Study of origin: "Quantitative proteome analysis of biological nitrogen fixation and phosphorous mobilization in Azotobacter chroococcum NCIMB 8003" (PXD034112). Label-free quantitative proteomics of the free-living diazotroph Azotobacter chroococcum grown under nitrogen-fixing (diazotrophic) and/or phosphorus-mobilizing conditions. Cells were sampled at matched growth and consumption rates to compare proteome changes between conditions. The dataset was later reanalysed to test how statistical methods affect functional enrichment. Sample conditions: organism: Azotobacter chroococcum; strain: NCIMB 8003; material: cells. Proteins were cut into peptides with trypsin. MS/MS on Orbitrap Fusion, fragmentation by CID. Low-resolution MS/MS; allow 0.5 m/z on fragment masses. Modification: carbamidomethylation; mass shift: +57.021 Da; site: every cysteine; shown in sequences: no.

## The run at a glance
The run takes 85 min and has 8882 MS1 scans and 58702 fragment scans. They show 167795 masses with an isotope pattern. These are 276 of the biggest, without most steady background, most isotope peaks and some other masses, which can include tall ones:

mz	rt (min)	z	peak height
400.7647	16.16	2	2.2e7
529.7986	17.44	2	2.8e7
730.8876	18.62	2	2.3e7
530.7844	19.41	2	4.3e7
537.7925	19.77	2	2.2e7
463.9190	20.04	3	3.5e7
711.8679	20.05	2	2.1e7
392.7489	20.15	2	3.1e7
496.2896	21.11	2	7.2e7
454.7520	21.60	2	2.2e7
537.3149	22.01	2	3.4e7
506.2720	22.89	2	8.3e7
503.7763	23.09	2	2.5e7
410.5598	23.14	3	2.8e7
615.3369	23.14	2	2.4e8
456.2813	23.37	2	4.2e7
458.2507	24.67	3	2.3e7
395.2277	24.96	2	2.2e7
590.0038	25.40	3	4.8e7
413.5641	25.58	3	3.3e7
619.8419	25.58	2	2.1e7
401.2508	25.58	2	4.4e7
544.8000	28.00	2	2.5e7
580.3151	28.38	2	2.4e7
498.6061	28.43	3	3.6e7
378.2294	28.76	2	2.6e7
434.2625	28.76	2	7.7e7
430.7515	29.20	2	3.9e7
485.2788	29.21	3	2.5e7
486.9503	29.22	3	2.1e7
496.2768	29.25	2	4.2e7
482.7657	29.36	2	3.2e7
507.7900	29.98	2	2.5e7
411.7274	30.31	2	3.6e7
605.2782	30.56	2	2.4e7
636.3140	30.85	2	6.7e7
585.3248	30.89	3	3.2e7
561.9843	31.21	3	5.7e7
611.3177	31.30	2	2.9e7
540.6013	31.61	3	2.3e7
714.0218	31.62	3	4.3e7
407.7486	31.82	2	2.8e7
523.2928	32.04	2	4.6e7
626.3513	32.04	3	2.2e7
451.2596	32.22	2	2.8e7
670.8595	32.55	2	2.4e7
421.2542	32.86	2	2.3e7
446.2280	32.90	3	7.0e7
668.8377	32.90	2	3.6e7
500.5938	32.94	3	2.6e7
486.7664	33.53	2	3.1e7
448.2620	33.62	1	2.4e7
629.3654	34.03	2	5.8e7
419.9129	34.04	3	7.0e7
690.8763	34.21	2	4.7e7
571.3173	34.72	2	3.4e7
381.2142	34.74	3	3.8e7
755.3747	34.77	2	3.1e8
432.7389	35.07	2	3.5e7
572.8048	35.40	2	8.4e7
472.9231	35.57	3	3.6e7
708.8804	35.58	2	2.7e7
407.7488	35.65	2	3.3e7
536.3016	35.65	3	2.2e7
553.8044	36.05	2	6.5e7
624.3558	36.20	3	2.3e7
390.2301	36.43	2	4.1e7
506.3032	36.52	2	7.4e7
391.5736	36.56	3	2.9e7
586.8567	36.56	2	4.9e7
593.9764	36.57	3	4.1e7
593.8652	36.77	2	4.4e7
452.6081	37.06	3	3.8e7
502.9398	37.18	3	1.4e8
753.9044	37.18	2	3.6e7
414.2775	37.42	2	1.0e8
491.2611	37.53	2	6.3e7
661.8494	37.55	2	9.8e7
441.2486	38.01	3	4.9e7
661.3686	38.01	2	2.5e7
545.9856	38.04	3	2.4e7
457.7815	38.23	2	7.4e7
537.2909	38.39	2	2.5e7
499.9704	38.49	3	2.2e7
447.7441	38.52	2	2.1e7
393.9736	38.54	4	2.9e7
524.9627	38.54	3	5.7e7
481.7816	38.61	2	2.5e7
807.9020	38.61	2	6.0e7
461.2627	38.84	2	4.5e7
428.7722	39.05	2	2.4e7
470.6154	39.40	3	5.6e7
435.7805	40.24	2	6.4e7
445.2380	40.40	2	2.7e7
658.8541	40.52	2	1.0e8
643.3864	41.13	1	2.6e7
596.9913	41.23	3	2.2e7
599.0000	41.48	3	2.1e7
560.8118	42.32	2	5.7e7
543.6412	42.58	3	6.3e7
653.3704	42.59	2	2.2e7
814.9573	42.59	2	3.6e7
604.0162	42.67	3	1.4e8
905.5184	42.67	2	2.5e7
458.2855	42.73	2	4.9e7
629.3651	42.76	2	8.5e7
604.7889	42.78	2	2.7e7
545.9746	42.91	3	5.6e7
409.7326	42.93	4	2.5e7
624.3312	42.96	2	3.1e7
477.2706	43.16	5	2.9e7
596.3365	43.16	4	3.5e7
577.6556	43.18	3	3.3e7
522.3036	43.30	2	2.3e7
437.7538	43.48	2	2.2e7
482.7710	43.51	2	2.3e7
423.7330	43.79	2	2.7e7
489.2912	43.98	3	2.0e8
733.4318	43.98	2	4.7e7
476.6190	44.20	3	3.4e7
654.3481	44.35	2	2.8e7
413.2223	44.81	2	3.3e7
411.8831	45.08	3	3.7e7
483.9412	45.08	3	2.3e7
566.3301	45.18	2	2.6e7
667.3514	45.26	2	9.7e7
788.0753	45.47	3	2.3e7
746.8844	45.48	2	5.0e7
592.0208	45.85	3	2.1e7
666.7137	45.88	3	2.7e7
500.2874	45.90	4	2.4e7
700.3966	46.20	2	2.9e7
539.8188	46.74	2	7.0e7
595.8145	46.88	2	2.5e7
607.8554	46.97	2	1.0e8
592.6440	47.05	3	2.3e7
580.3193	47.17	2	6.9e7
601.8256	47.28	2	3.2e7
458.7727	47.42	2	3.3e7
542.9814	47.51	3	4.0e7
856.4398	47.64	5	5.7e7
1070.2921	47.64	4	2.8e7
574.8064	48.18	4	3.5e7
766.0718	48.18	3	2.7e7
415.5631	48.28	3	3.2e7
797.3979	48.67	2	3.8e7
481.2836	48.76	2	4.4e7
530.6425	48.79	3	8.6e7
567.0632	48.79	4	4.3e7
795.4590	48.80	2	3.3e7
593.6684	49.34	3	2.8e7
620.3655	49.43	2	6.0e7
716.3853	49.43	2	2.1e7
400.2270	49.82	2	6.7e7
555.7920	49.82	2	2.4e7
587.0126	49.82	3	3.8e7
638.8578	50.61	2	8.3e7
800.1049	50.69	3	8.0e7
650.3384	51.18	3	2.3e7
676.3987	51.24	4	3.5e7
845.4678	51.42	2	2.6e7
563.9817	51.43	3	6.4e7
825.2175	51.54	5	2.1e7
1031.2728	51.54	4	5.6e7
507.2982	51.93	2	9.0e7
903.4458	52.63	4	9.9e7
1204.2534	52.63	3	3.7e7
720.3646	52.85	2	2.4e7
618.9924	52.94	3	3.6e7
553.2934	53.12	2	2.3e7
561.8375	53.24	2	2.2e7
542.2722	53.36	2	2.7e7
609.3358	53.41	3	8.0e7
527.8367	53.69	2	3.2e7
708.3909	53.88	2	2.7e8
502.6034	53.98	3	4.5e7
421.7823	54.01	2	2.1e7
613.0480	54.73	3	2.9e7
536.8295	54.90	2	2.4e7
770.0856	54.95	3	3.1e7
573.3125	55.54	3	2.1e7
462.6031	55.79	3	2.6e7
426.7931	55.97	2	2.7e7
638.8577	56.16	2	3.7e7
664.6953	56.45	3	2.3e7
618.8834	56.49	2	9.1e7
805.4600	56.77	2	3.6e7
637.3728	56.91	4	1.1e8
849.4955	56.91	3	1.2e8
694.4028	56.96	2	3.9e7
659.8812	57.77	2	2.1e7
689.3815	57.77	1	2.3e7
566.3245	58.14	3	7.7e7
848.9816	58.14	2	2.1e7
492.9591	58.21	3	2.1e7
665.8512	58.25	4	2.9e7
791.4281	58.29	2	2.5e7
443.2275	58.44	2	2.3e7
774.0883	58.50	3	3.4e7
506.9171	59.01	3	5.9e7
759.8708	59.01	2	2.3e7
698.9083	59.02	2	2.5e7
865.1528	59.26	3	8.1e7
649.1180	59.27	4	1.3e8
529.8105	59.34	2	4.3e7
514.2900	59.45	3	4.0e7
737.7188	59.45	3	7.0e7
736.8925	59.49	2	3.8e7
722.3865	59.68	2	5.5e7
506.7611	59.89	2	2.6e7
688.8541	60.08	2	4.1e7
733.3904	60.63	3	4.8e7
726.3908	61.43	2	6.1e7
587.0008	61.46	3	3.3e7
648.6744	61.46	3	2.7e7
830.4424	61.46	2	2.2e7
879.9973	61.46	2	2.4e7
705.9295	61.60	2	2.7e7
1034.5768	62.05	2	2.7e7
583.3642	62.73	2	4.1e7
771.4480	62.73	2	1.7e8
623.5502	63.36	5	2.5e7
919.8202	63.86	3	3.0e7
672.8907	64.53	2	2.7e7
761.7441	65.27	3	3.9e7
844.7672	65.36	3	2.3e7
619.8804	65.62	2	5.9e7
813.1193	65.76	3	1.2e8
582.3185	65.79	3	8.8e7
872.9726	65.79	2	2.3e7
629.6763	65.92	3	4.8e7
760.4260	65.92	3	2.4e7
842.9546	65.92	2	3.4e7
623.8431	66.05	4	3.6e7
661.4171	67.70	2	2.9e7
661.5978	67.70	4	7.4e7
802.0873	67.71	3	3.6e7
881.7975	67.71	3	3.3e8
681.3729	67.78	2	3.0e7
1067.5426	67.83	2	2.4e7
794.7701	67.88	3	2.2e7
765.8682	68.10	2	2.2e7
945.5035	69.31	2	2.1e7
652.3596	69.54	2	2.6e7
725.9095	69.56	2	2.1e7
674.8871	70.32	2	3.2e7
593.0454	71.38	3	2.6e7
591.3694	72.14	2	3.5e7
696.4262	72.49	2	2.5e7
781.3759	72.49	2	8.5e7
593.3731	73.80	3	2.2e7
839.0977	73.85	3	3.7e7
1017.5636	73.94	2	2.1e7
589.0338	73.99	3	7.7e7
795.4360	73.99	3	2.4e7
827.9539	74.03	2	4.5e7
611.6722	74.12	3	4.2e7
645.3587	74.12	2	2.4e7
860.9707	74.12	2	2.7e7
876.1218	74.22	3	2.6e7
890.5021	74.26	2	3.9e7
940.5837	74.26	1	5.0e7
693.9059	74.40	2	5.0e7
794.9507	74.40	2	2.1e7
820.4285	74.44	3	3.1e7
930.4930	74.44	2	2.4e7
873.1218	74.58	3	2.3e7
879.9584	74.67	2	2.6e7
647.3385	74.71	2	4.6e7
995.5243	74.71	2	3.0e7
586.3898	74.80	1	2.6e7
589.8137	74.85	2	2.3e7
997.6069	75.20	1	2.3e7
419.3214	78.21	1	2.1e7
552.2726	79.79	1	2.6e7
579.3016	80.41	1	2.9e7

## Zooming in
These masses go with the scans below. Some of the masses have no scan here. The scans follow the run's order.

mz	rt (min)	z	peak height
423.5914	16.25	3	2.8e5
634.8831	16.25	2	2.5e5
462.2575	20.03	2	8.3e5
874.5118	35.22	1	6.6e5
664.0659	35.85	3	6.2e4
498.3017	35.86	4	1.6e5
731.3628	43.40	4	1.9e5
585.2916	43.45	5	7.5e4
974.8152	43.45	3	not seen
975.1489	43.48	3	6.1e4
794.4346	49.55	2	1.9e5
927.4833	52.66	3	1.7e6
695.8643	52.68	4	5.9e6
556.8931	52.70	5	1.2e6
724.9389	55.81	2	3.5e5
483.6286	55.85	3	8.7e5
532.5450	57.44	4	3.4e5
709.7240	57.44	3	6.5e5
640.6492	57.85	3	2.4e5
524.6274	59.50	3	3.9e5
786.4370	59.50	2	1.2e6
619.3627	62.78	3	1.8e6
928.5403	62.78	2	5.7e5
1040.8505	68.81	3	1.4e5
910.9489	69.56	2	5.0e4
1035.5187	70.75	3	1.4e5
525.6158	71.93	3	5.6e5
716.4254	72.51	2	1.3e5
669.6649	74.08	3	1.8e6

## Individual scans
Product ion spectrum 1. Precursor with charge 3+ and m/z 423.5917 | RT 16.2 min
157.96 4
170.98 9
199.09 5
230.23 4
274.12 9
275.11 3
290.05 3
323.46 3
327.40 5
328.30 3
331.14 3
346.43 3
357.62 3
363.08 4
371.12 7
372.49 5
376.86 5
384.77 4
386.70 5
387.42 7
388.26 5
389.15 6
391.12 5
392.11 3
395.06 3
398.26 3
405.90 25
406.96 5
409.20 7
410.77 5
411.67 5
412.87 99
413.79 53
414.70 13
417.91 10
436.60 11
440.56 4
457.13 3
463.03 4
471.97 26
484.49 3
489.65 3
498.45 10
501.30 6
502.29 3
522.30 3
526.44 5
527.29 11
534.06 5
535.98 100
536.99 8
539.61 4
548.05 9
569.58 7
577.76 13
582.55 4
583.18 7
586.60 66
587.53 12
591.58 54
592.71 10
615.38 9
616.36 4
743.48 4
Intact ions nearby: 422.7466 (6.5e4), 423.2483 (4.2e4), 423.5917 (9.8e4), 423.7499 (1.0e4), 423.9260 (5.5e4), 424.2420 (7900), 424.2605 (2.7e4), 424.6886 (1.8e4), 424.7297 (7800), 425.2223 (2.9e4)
Assigned peaks:
170.98	a2
199.09	b2
274.12	y2
387.42	y3
398.26	b4
417.91	p-H2O 3+
436.60	y7 2+
471.97	y8 2+
498.45	b9 2+
501.30	y4
526.44	b5
535.98	y9 2+
548.05	b10 2+
586.60	y10 2+
615.38	y5
616.36	y5 iso1
743.48	y6
ID: PTKAKQNNLVR
ID confidence: 99%

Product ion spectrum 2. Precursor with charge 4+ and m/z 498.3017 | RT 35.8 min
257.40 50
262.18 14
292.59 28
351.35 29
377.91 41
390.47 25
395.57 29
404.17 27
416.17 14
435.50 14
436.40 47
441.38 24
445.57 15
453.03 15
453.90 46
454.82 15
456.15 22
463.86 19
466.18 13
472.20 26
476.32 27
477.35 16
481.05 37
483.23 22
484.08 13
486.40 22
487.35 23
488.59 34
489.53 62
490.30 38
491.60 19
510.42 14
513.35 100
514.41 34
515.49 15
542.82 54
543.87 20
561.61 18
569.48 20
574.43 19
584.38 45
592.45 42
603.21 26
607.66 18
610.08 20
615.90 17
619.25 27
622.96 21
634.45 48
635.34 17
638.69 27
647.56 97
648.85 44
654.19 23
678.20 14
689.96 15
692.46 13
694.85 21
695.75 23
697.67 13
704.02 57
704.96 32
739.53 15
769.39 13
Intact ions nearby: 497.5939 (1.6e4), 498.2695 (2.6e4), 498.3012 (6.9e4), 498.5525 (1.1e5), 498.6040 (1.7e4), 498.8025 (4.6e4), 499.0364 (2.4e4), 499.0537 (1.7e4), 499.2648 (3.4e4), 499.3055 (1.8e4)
Assigned peaks:
257.40	y4 2+ or a2
377.91	y7 2+
416.17	y3
453.90	b9 2+
510.42	b5
513.35	y4
514.41	y4 iso1
542.82	y10 2+
561.61	b11 2+
584.38	y5
592.45	y11 2+
647.56	b13 2+
648.85	y12 2+
692.46	y13 2+
697.67	y6
704.02	b14 2+
739.53	b15 2+
769.39	y15 2+
ID: RKPAGPSLVSQDGLAPLKR
ID confidence: 99%

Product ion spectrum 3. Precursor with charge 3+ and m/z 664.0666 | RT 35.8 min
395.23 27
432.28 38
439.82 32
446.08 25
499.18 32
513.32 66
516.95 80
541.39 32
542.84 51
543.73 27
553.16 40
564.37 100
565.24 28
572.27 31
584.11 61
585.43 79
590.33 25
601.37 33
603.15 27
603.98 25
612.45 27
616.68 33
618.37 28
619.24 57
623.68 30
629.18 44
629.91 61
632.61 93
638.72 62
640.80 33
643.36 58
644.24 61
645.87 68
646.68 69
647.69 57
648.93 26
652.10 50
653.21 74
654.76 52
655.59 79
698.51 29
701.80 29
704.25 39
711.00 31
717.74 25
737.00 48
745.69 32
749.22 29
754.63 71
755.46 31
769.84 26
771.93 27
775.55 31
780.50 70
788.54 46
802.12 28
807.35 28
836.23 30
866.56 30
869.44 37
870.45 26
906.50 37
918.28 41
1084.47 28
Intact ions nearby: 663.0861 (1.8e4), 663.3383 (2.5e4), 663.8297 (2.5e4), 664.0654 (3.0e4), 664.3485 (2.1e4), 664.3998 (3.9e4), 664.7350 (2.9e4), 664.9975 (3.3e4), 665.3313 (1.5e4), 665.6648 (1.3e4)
The same neutral mass as scan 2, at another charge and at about the same time. The peaks in common include that scan's b14 2+, y4, y10 2+ and y15 2+.
Assigned peaks:
395.23	y11 3+ or b8-H2O 2+
499.18	y9 2+
513.32	y4
542.84	y10 2+
590.33	b6-NH3
704.25	b14 2+
754.63	y7
755.46	y7 iso1
769.84	y15 2+
807.35	b8
869.44	y8
870.45	y8 iso1
906.50	b9
1084.47	y10
ID: RKPAGPSLVSQDGLAPLKR
ID confidence: 99%

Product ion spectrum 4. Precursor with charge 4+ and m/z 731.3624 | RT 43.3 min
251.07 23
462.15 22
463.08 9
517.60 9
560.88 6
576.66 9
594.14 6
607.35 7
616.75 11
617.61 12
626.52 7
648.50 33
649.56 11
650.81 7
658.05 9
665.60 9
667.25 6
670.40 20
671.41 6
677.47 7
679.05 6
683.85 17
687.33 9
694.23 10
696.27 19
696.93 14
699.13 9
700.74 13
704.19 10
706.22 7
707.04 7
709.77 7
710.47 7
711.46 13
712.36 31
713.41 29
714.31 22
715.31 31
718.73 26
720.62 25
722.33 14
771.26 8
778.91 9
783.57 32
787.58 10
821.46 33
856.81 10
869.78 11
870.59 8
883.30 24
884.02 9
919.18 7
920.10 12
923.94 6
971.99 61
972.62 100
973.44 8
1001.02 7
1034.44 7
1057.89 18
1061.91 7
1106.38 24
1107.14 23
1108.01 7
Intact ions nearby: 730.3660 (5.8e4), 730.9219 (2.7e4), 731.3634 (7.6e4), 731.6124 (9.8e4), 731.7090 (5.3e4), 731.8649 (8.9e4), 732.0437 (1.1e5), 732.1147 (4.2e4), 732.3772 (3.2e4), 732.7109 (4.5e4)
Assigned peaks:
462.15	b4
463.08	b4 iso1
648.50	y11 2+
658.05	b11 2+
683.85	y12 2+
712.36	b6
778.91	b13 2+
783.57	y20 3+
787.58	y7
821.46	y21 3+
869.78	y15 2+
883.30	y23 3+ or b23 3+
919.18	y16 2+
1034.44	y9
1057.89	y18 2+
1106.38	y19 2+
ID: M(+15.99)KADIHPNYVEIEATCSCGNVIKTR
ID confidence: 99%

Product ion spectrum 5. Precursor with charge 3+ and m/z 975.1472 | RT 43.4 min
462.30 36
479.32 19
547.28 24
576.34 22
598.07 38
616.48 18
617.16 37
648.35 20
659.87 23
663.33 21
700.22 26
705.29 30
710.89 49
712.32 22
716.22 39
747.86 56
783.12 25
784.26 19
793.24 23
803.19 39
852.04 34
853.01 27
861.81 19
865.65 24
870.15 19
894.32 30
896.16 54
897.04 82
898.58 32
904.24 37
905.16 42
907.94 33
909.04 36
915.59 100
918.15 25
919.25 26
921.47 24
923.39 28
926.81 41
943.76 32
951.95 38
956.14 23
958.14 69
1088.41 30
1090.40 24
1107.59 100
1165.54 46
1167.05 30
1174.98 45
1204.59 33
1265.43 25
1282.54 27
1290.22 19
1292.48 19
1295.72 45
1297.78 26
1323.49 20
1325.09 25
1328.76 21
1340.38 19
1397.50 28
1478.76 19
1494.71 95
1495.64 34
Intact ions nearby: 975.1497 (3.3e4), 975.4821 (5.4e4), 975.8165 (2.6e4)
Assigned peaks:
462.30	b4
547.28	a5
598.07	y10 2+
616.48	y5
648.35	y11 2+
712.32	b6
919.25	y16 2+
923.39	b8
1174.98	y20 2+
1295.72	y11
1478.76	y13-NH3
ID: M(+15.99)KADIHPNYVEIEATCSCGNVIKTR via the M+1 peak
ID confidence: 45%
Next best: M(+15.99)KADIHPN(+0.98)YVEIEATCSCGNVIKTR (prob. 5%); none of these (prob. 50%)

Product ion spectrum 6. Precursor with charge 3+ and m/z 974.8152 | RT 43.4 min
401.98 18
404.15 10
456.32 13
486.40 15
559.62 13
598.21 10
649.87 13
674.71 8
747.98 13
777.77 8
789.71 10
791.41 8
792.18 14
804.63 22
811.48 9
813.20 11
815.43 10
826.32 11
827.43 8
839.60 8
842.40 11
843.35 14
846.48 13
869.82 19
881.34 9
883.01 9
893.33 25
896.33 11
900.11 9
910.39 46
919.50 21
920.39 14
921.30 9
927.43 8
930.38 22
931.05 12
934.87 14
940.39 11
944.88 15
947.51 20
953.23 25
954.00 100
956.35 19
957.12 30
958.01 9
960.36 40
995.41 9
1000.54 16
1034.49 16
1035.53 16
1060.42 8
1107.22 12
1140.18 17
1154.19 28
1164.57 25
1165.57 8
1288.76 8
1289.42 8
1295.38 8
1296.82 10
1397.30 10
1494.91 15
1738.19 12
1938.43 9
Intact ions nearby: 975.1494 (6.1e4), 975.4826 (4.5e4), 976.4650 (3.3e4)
Assigned peaks:
404.15	y3
456.32	y12 3+
674.71	y12-H2O 2+
791.41	b7-H2O
869.82	y15 2+
910.39	y16-H2O 2+ or y16-NH3 2+
944.88	b16 2+
947.51	y8
1000.54	y17 2+
1034.49	y9
1060.42	b18-NH3 2+
1154.19	b20 2+
1288.76	y22 2+
1295.38	y11
ID: M(+15.99)KADIHPNYVEIEATCSCGNVIKTR
ID confidence: 90%

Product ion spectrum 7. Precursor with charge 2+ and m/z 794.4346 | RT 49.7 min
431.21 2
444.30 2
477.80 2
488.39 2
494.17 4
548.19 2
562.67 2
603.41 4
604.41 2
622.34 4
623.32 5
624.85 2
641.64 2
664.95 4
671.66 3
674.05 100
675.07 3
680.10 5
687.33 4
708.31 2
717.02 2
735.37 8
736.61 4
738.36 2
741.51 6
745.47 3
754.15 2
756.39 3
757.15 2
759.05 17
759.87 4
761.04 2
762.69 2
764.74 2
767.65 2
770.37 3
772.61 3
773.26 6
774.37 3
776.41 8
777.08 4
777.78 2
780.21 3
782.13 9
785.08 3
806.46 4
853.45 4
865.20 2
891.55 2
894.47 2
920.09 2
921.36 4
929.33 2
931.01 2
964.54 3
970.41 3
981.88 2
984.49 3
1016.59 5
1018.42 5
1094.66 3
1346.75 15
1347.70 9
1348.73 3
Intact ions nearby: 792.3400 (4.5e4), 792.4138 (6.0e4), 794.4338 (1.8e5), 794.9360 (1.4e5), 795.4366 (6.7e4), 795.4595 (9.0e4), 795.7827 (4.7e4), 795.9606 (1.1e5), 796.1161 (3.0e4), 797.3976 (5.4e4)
Assigned peaks:
494.17	y4
622.34	y5
674.05	y12 2+
735.37	y6
806.46	y7
853.45	b8
1094.66	b10
1346.75	y12
1347.70	y12 iso1
ID: LQPNESIALQVM(+15.99)TK
ID confidence: 99%

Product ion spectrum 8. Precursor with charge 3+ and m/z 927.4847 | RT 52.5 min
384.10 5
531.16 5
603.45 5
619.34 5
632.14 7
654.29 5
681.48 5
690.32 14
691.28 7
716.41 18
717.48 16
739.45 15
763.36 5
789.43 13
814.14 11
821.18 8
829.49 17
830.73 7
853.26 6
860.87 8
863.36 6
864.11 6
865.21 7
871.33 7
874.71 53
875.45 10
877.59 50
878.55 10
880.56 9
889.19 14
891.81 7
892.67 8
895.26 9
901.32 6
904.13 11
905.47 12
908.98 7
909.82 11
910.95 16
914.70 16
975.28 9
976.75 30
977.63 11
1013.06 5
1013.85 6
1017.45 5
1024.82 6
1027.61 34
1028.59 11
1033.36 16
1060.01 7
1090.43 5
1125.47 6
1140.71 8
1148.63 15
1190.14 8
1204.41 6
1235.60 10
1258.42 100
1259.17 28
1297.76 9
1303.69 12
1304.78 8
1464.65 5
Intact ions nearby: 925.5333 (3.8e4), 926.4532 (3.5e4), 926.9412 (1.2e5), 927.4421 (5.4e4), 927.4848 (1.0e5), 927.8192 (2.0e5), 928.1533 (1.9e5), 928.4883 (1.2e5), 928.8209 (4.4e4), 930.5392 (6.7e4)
Assigned peaks:
531.16	y4
716.41	y6
739.45	b13 2+ or b6-NH3
821.18	b14 2+
829.49	y7
853.26	b7
877.59	b15 2+
976.75	b17 2+
1013.06	y18 2+
1027.61	y9
1028.59	y9 iso1
1033.36	b18 2+
1125.47	b20 2+
1140.71	y10
1190.14	b21 2+
1204.41	b10
1258.42	y22 2+
1303.69	y11 or b23 2+
ID: HKPEYTPHVDTGDYIVVINAEQVR
ID confidence: 99%

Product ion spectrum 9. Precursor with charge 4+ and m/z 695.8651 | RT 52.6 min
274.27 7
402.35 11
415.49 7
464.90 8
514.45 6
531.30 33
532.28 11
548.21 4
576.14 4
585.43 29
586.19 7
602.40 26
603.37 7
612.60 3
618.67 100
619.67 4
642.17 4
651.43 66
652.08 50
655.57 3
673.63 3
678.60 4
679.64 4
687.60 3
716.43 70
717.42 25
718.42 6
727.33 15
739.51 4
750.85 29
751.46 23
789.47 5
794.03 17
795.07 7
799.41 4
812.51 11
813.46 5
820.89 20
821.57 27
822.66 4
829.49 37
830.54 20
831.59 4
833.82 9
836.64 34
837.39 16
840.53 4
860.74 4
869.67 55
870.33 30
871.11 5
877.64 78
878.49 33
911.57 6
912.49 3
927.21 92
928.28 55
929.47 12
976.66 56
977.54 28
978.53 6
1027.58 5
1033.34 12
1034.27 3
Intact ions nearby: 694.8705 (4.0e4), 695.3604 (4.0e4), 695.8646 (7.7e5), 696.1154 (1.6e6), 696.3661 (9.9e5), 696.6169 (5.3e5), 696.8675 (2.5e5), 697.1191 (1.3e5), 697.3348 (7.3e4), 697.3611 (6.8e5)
Same neutral mass as scan 8, in a different charge state and at about the same time. The peaks in common include that scan's b14 2+, b15 2+, b17 2+, b18 2+, y4, y6, y7 and y9.
Assigned peaks:
274.27	y2
402.35	y3
464.90	y8 2+
531.30	y4
532.28	y4 iso1
585.43	b15 3+ or y5-NH3
602.40	y5
603.37	y5 iso1
618.67	b16 3+
651.43	b17 3+
716.43	y6
717.42	y6 iso1
727.33	b19 3+
750.85	b20 3+
794.03	b21 3+
820.89	b14 2+
829.49	y7
830.54	y7 iso1
836.64	b22 3+
869.67	b23 3+
877.64	b15 2+
911.57	y8-NH3
912.49	y8-NH3 iso1
927.21	b16 2+
976.66	b17 2+
1027.58	y9
1033.34	b18 2+
ID: HKPEYTPHVDTGDYIVVINAEQVR
ID confidence: 99%

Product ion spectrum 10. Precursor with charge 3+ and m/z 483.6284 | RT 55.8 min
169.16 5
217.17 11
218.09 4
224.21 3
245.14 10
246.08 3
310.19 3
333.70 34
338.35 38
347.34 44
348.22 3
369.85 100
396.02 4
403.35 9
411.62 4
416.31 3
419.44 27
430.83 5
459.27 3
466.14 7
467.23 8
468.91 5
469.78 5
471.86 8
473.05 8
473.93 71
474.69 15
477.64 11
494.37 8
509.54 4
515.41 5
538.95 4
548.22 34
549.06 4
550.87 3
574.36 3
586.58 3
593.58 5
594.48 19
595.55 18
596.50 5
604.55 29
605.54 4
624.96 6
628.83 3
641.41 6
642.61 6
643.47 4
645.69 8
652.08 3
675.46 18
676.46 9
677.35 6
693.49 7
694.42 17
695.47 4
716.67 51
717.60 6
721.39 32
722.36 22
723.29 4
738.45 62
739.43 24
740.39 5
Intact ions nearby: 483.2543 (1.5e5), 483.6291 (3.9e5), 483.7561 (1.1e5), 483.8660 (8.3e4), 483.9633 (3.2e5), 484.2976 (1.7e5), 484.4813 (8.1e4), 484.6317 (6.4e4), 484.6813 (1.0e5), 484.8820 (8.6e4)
Assigned peaks:
347.34	b6-H2O 2+
369.85	y6 2+
403.35	y10 3+
419.44	y7 2+
477.64	p-H2O 3+
494.37	y4
548.22	y9 2+
594.48	b5-H2O
604.55	y10 2+
641.41	y5
694.42	b6-NH3
695.47	b6-NH3 iso1
738.45	y6
739.43	y6 iso1
ID: QLIEKVPFYAIK
ID confidence: 99%

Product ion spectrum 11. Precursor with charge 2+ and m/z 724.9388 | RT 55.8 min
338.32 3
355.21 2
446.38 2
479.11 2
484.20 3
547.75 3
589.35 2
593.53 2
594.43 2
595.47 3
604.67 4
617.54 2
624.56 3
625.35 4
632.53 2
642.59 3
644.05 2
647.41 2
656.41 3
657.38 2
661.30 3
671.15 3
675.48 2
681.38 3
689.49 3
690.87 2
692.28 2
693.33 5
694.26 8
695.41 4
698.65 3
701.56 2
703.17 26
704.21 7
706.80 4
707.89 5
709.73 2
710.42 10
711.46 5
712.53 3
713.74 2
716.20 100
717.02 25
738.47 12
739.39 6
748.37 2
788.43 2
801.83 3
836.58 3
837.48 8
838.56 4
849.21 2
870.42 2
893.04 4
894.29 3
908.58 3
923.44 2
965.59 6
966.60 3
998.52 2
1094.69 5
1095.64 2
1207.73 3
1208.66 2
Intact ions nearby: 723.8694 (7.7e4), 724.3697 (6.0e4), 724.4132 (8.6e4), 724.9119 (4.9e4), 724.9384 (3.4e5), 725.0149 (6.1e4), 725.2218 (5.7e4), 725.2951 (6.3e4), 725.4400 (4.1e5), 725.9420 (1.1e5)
Assigned peaks:
338.32	b3-NH3
355.21	b3
484.20	b4
594.43	b5-H2O
711.46	b6
716.20	p-H2O 2+
738.47	y6
739.39	y6 iso1
837.48	y7
838.56	y7 iso1
965.59	y8
966.60	y8 iso1
1094.69	y9
1095.64	y9 iso1
1207.73	y10
1208.66	y10 iso1
ID: QLIEKVPFYAIK
ID confidence: 99%

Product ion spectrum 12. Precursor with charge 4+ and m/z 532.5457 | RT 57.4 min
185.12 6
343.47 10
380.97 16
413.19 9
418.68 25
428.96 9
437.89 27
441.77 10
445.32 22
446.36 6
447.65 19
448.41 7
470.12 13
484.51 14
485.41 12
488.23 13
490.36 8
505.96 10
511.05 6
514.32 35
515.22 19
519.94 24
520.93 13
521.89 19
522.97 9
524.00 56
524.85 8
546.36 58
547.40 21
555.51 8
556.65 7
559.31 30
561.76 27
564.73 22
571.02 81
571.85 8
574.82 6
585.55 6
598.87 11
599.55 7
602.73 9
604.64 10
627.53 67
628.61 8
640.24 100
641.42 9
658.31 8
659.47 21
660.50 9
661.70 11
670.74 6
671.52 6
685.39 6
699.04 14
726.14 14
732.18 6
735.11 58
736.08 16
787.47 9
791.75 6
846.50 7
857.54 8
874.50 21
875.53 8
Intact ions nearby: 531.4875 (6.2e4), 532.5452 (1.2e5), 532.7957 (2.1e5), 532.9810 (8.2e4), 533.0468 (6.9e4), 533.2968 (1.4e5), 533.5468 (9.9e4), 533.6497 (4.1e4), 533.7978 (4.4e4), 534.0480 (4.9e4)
Assigned peaks:
343.47	b5 2+
437.89	y9 2+
445.32	y5
446.36	y5 iso1
514.32	b8 2+
546.36	y6
547.40	y6 iso1
571.02	b9 2+
604.64	b16 3+
627.53	b10 2+
659.47	y7
660.50	y7 iso1
685.39	b5
726.14	b12-H2O 2+
735.11	b12 2+
787.47	y8
791.75	b13 2+
857.54	y9-NH3
874.50	y9
875.53	y9 iso1
ID: HRYEVNNNLLSQLTGAGLK
ID confidence: 99%

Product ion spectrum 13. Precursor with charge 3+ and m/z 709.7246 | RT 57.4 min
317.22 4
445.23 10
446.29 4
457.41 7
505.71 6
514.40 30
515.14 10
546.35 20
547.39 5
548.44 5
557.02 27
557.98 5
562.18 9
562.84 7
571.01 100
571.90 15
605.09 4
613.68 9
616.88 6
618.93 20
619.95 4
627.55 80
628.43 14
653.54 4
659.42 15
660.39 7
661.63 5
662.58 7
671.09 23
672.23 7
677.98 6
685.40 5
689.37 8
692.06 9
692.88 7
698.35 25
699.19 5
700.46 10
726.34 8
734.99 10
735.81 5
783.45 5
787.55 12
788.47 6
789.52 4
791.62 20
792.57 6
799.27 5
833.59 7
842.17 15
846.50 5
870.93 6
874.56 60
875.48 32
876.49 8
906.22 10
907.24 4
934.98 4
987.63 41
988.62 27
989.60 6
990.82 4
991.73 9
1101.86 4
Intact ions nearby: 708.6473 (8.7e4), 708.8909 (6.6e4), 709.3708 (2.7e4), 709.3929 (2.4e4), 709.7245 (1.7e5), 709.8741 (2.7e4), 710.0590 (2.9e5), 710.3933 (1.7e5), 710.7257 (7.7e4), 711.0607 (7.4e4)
The same neutral mass as scan 12, at another charge and at about the same time. The peaks in common include that scan's b10 2+, b12 2+, b13 2+, y5, y6, y7, y8 and y9.
Assigned peaks:
317.22	y3
445.23	y5
446.29	y5 iso1
514.40	b8 2+
546.35	y6
547.39	y6 iso1
571.01	b9 2+
627.55	b10 2+
659.42	y7
660.39	y7 iso1
671.09	b11 2+
685.40	b5
726.34	b12-NH3 2+ or b12-H2O 2+
734.99	b12 2+
787.55	y8
788.47	y8 iso1
791.62	b13 2+
842.17	b14 2+
874.56	y9
875.48	y9 iso1
906.22	b16 2+
987.63	y10
988.62	y10 iso1
ID: HRYEVNNNLLSQLTGAGLK
ID confidence: 99%

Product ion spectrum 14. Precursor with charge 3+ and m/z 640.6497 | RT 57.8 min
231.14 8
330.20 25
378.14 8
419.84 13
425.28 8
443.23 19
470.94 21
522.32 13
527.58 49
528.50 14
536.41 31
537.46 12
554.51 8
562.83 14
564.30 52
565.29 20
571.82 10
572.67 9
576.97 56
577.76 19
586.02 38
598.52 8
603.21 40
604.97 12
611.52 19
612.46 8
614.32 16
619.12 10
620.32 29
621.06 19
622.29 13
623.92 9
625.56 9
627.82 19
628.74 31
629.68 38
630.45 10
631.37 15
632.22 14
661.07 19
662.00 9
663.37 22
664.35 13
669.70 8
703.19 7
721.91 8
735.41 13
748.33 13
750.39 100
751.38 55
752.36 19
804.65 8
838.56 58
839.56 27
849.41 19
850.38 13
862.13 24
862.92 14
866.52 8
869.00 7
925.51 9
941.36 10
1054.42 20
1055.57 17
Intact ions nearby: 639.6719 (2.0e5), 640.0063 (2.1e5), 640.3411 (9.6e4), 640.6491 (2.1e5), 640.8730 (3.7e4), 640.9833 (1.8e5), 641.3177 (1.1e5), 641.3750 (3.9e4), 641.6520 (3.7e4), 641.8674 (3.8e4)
Assigned peaks:
378.14	y3
425.28	y7 2+
470.94	b10-H2O 2+
536.41	b11 2+
564.30	y4
565.29	y4 iso1
576.97	b12-H2O 2+
586.02	b12 2+
629.68	b13 2+
663.37	y5
750.39	y6
751.38	y6 iso1
849.41	y7
850.38	y7 iso1
ID: QGVGSHGYGDLVSVWCAK
ID confidence: 85%
Next best: none of these (prob. 15%)

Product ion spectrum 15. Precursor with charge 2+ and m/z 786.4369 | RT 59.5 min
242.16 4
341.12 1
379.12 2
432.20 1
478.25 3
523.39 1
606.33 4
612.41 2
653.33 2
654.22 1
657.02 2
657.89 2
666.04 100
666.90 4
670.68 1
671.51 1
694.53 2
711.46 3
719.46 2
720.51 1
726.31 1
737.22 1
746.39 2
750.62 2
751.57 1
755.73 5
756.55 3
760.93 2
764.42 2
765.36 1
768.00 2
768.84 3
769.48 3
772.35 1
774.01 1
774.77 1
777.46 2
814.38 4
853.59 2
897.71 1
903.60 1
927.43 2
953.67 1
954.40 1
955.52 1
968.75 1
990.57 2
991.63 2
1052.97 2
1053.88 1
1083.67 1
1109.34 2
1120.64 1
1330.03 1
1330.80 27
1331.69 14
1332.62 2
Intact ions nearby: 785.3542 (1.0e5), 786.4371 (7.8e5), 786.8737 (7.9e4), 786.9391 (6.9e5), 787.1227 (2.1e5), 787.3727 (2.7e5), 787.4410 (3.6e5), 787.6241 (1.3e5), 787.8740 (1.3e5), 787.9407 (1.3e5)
Compared with scan 7, the neutral mass is about 16.00 Da lighter. Moved by the same mass, divided by the ion's charge: that scan's y4 to 478.25, y5 to 606.33, y6 to 719.46, y12 to 1330.80, y12 2+ to 666.04.
Assigned peaks:
242.16	b2
478.25	y4
606.33	y5
657.02	y12-H2O 2+
666.04	y12 2+
719.46	y6
720.51	y6 iso1
990.57	y9
991.63	y9 iso1
1330.80	y12
1331.69	y12 iso1
ID: LQPNESIALQVMTK
ID confidence: 99%

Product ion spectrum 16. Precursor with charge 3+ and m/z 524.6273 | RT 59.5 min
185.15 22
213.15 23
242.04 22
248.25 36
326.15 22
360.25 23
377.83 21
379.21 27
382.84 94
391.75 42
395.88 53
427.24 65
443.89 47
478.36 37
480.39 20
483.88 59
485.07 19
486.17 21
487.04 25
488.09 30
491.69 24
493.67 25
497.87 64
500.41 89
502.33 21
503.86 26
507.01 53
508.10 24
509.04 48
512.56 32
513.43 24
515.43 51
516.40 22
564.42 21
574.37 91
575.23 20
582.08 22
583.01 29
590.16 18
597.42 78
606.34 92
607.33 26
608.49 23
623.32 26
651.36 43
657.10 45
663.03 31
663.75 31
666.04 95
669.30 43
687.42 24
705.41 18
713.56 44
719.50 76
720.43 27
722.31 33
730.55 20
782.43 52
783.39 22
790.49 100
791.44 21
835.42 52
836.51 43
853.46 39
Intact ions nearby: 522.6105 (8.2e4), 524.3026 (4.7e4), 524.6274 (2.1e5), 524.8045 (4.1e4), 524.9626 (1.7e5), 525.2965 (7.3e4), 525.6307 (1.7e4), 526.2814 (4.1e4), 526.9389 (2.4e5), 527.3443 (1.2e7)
Same neutral mass as scan 15, in a different charge state and at about the same time. Recurring here: scan 15's b2, y4, y5, y6 and y12 2+.
Assigned peaks:
242.04	b2
248.25	y2
360.25	y6 2+
379.21	y3
382.84	b7-H2O 2+
391.75	b7 2+
395.88	y7 2+
427.24	b8 2+
478.36	y4
483.88	b9 2+
597.42	b11 2+
606.34	y5
607.33	y5 iso1
651.36	b6-H2O
663.03	b12 2+
666.04	y12 2+
669.30	b6
713.56	b13 2+
719.50	y6
720.43	y6 iso1
782.43	b7
783.39	b7 iso1
790.49	y7
791.44	y7 iso1
853.46	b8
ID: LQPNESIALQVMTK
ID confidence: 99%

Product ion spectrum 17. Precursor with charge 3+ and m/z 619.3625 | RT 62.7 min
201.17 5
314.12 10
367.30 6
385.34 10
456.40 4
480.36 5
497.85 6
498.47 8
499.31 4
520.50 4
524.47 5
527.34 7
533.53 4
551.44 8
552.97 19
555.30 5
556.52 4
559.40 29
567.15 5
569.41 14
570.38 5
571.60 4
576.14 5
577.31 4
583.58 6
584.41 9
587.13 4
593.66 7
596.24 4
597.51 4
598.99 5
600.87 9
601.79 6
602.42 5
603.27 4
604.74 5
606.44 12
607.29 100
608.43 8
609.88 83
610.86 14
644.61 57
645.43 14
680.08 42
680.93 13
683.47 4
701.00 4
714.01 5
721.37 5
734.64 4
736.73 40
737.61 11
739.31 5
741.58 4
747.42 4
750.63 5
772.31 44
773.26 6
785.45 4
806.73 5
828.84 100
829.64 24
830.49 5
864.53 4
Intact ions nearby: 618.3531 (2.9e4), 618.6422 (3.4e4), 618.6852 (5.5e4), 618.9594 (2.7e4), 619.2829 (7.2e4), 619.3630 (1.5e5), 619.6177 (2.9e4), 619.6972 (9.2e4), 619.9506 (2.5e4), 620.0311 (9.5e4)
Assigned peaks:
201.17	b2
314.12	b3
385.34	b4
480.36	b5-H2O
498.47	b5
552.97	y17 3+
559.40	y5
569.41	b6
570.38	b6 iso1
644.61	y13 2+
680.08	y14 2+
736.73	y15 2+
772.31	y16 2+
828.84	y17 2+
ID: SILAIAGLGDADLSGKQVK
ID confidence: 90%

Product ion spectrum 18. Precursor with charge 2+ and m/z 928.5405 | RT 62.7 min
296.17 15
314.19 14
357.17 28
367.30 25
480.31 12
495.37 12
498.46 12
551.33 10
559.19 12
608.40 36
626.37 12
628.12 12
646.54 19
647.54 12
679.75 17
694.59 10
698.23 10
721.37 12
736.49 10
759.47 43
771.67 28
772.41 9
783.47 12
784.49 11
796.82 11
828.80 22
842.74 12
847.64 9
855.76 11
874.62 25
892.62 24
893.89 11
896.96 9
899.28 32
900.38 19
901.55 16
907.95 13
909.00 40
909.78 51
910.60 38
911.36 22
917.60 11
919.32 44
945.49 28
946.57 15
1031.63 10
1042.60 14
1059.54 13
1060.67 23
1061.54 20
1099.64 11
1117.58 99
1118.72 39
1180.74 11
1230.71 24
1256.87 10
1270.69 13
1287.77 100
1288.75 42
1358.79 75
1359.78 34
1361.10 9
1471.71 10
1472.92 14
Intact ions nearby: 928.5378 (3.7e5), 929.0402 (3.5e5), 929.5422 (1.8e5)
Same neutral mass as scan 17, in a different charge state and at about the same time. Shared peaks include that scan's b3, b5, y15 2+ and y17 2+.
Assigned peaks:
296.17	b3-H2O
314.19	b3
357.17	y3-NH3 or a4
367.30	b4-H2O
480.31	b5-H2O
498.46	b5
551.33	b6-H2O
559.19	y5 or y11 2+
608.40	b7-H2O
626.37	b7
646.54	y6
721.37	b8-H2O
736.49	y15 2+
759.47	y7
828.80	y17 2+
855.76	b18 2+
874.62	y8
919.32	p-H2O 2+
945.49	y9
946.57	y9 iso1
1042.60	y10-H2O
1060.67	y10
1099.64	y11-H2O
1117.58	y11
1118.72	y11 iso1
1230.71	y12
1270.69	y13-NH3
1287.77	y13
1288.75	y13 iso1
1358.79	y14
1359.78	y14 iso1
1471.71	y15
ID: SILAIAGLGDADLSGKQVK
ID confidence: 99%

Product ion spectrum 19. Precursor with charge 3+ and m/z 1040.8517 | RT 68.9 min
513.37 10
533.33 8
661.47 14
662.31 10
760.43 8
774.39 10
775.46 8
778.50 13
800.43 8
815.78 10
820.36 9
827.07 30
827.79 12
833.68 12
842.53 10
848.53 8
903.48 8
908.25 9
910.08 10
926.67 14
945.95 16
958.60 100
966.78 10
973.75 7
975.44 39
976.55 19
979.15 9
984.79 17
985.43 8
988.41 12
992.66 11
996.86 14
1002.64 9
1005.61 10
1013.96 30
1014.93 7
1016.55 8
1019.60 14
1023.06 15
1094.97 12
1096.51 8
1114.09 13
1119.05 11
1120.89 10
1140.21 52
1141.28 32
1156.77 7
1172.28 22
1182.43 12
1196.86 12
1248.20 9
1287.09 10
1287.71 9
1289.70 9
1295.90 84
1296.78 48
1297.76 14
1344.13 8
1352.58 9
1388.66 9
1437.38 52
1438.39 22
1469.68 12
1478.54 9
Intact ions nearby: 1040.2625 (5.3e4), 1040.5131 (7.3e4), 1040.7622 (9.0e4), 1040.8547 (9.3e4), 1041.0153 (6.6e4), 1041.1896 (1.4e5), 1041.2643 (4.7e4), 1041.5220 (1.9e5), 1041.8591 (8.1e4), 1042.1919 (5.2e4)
Assigned peaks:
661.47	y5
760.43	y20 3+
774.39	y6
778.50	y13 2+
827.07	y14 2+
842.53	b8
926.67	y16 2+
958.60	y26 3+
975.44	y17 2+
1016.55	y8
1096.51	y19 2+
1140.21	y20 2+
1196.86	y21 2+
1295.90	y23 2+
1352.58	y24 2+
1388.66	y25 2+
ID: M(+15.99)TPANPTLSNEPQAPHAESDELLPEIFR
ID confidence: 90%

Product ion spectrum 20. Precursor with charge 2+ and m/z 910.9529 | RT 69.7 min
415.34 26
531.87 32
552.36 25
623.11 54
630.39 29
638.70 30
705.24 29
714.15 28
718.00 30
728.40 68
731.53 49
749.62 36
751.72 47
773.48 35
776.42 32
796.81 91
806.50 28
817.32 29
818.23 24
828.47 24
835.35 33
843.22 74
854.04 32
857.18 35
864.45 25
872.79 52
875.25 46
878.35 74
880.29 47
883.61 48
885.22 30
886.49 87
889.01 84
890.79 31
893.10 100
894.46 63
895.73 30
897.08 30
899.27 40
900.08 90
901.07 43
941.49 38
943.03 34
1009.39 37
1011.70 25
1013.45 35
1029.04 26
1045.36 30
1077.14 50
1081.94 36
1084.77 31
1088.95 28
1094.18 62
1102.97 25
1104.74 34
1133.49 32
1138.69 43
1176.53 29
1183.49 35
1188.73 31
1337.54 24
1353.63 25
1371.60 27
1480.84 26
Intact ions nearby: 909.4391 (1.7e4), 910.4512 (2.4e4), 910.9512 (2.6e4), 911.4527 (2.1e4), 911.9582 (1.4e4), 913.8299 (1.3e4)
Assigned peaks: nothing assigned
ID: unidentified

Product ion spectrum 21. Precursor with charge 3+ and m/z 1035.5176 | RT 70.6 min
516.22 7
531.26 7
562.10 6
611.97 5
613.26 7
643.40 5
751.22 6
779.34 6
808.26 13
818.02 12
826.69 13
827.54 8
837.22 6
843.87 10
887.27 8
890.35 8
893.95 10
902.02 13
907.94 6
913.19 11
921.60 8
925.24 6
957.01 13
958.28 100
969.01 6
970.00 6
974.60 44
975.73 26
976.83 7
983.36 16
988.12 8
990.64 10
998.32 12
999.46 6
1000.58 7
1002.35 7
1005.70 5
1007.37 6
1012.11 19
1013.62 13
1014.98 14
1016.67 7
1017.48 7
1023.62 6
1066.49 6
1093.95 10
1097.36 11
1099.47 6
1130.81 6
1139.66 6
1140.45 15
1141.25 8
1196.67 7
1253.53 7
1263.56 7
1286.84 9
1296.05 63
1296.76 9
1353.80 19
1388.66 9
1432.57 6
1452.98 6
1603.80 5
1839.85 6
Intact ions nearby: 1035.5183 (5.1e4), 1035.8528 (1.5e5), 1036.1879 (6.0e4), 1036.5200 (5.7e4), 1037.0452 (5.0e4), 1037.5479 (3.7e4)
Compared with scan 19, this peptide measures about 16.00 Da lighter. Shared peaks include scan 19's y8, y20 2+, y21 2+, y23 2+, y25 2+ and y26 3+.
Assigned peaks:
643.40	y5-H2O
808.26	b8-H2O
818.02	y14-H2O 2+
826.69	y14 2+ or b8
843.87	b16 2+
958.28	y26 3+
974.60	y17 2+
1016.67	y8
1140.45	y20 2+
1196.67	y21 2+
1253.53	b12
1286.84	y23-H2O 2+
1296.05	y23 2+
1388.66	y25 2+
ID: MTPANPTLSNEPQAPHAESDELLPEIFR
ID confidence: 90%

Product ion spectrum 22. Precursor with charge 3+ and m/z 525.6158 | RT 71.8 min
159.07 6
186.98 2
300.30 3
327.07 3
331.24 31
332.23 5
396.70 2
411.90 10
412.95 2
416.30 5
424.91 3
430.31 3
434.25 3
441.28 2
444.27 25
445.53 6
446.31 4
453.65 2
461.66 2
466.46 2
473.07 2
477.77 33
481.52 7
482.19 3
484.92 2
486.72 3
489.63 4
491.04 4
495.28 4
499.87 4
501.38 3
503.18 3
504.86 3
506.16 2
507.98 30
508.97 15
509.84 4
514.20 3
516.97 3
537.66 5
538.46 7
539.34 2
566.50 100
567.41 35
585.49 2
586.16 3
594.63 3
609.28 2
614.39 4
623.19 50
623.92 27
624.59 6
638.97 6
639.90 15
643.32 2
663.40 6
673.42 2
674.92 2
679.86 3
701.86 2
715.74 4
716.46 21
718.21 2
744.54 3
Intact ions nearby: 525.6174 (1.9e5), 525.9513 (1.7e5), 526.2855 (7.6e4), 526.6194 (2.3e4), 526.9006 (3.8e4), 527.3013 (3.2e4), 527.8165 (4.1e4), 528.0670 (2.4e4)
Assigned peaks:
159.07	immonium W
331.24	y2 or b3
444.27	y3 or b4
477.77	y11 3+
501.38	b5
566.50	y9 2+ or b10 2+
623.19	y10 2+ or b11 2+
ID: SGWLGILCDELRR
ID confidence: 99%

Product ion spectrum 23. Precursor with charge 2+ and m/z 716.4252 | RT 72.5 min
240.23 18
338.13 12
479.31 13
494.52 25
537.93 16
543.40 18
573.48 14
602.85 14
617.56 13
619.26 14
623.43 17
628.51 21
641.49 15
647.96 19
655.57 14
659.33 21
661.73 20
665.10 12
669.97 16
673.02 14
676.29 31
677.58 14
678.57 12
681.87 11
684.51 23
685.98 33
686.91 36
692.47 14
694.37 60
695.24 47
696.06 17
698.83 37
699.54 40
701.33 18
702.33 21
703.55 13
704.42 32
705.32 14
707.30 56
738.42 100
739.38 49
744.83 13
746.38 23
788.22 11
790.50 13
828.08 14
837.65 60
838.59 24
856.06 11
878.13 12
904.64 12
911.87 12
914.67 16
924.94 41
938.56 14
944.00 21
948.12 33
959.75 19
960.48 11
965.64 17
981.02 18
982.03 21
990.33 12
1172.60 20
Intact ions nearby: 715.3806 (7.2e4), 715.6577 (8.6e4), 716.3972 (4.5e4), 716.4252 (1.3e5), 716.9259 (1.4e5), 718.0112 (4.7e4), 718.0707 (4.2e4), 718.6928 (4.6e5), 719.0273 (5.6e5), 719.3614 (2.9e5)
Against scan 11, the neutral mass is about 17.03 Da lighter. The peaks in common include that scan's y6, y7 and y8. Moved by the same mass: that scan's b3 to 338.13, b6 to 694.37.
Assigned peaks:
338.13	b3
623.43	y5-H2O
641.49	y5
694.37	b6
707.30	p-H2O 2+
738.42	y6
739.38	y6 iso1
837.65	y7
838.59	y7 iso1
938.56	b8
965.64	y8
1172.60	b10
ID: (-17.03)-QLIEKVPFYAIK
ID confidence: 99%

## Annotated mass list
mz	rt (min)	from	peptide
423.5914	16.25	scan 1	PTKAKQNNLVR
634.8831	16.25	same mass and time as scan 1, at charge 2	PTKAKQNNLVR
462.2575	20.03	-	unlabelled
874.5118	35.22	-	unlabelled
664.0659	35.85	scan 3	RKPAGPSLVSQDGLAPLKR
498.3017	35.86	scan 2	RKPAGPSLVSQDGLAPLKR
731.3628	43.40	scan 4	M(+15.99)KADIHPNYVEIEATCSCGNVIKTR
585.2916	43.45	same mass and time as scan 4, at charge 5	M(+15.99)KADIHPNYVEIEATCSCGNVIKTR
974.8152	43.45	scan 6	M(+15.99)KADIHPNYVEIEATCSCGNVIKTR
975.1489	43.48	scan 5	M(+15.99)KADIHPNYVEIEATCSCGNVIKTR via the M+1 peak (only a guess)
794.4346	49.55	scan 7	LQPNESIALQVM(+15.99)TK
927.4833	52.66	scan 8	HKPEYTPHVDTGDYIVVINAEQVR
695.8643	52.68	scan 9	HKPEYTPHVDTGDYIVVINAEQVR
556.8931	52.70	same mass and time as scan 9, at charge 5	HKPEYTPHVDTGDYIVVINAEQVR
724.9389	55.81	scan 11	QLIEKVPFYAIK
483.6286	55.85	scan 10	QLIEKVPFYAIK
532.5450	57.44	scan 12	HRYEVNNNLLSQLTGAGLK
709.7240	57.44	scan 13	HRYEVNNNLLSQLTGAGLK
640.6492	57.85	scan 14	QGVGSHGYGDLVSVWCAK
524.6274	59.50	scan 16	LQPNESIALQVMTK
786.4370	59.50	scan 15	LQPNESIALQVMTK
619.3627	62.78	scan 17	SILAIAGLGDADLSGKQVK
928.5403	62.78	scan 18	SILAIAGLGDADLSGKQVK
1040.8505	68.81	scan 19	M(+15.99)TPANPTLSNEPQAPHAESDELLPEIFR
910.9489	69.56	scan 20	unlabelled
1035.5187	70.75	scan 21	MTPANPTLSNEPQAPHAESDELLPEIFR
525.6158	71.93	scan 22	SGWLGILCDELRR
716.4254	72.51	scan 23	(-17.03)-QLIEKVPFYAIK
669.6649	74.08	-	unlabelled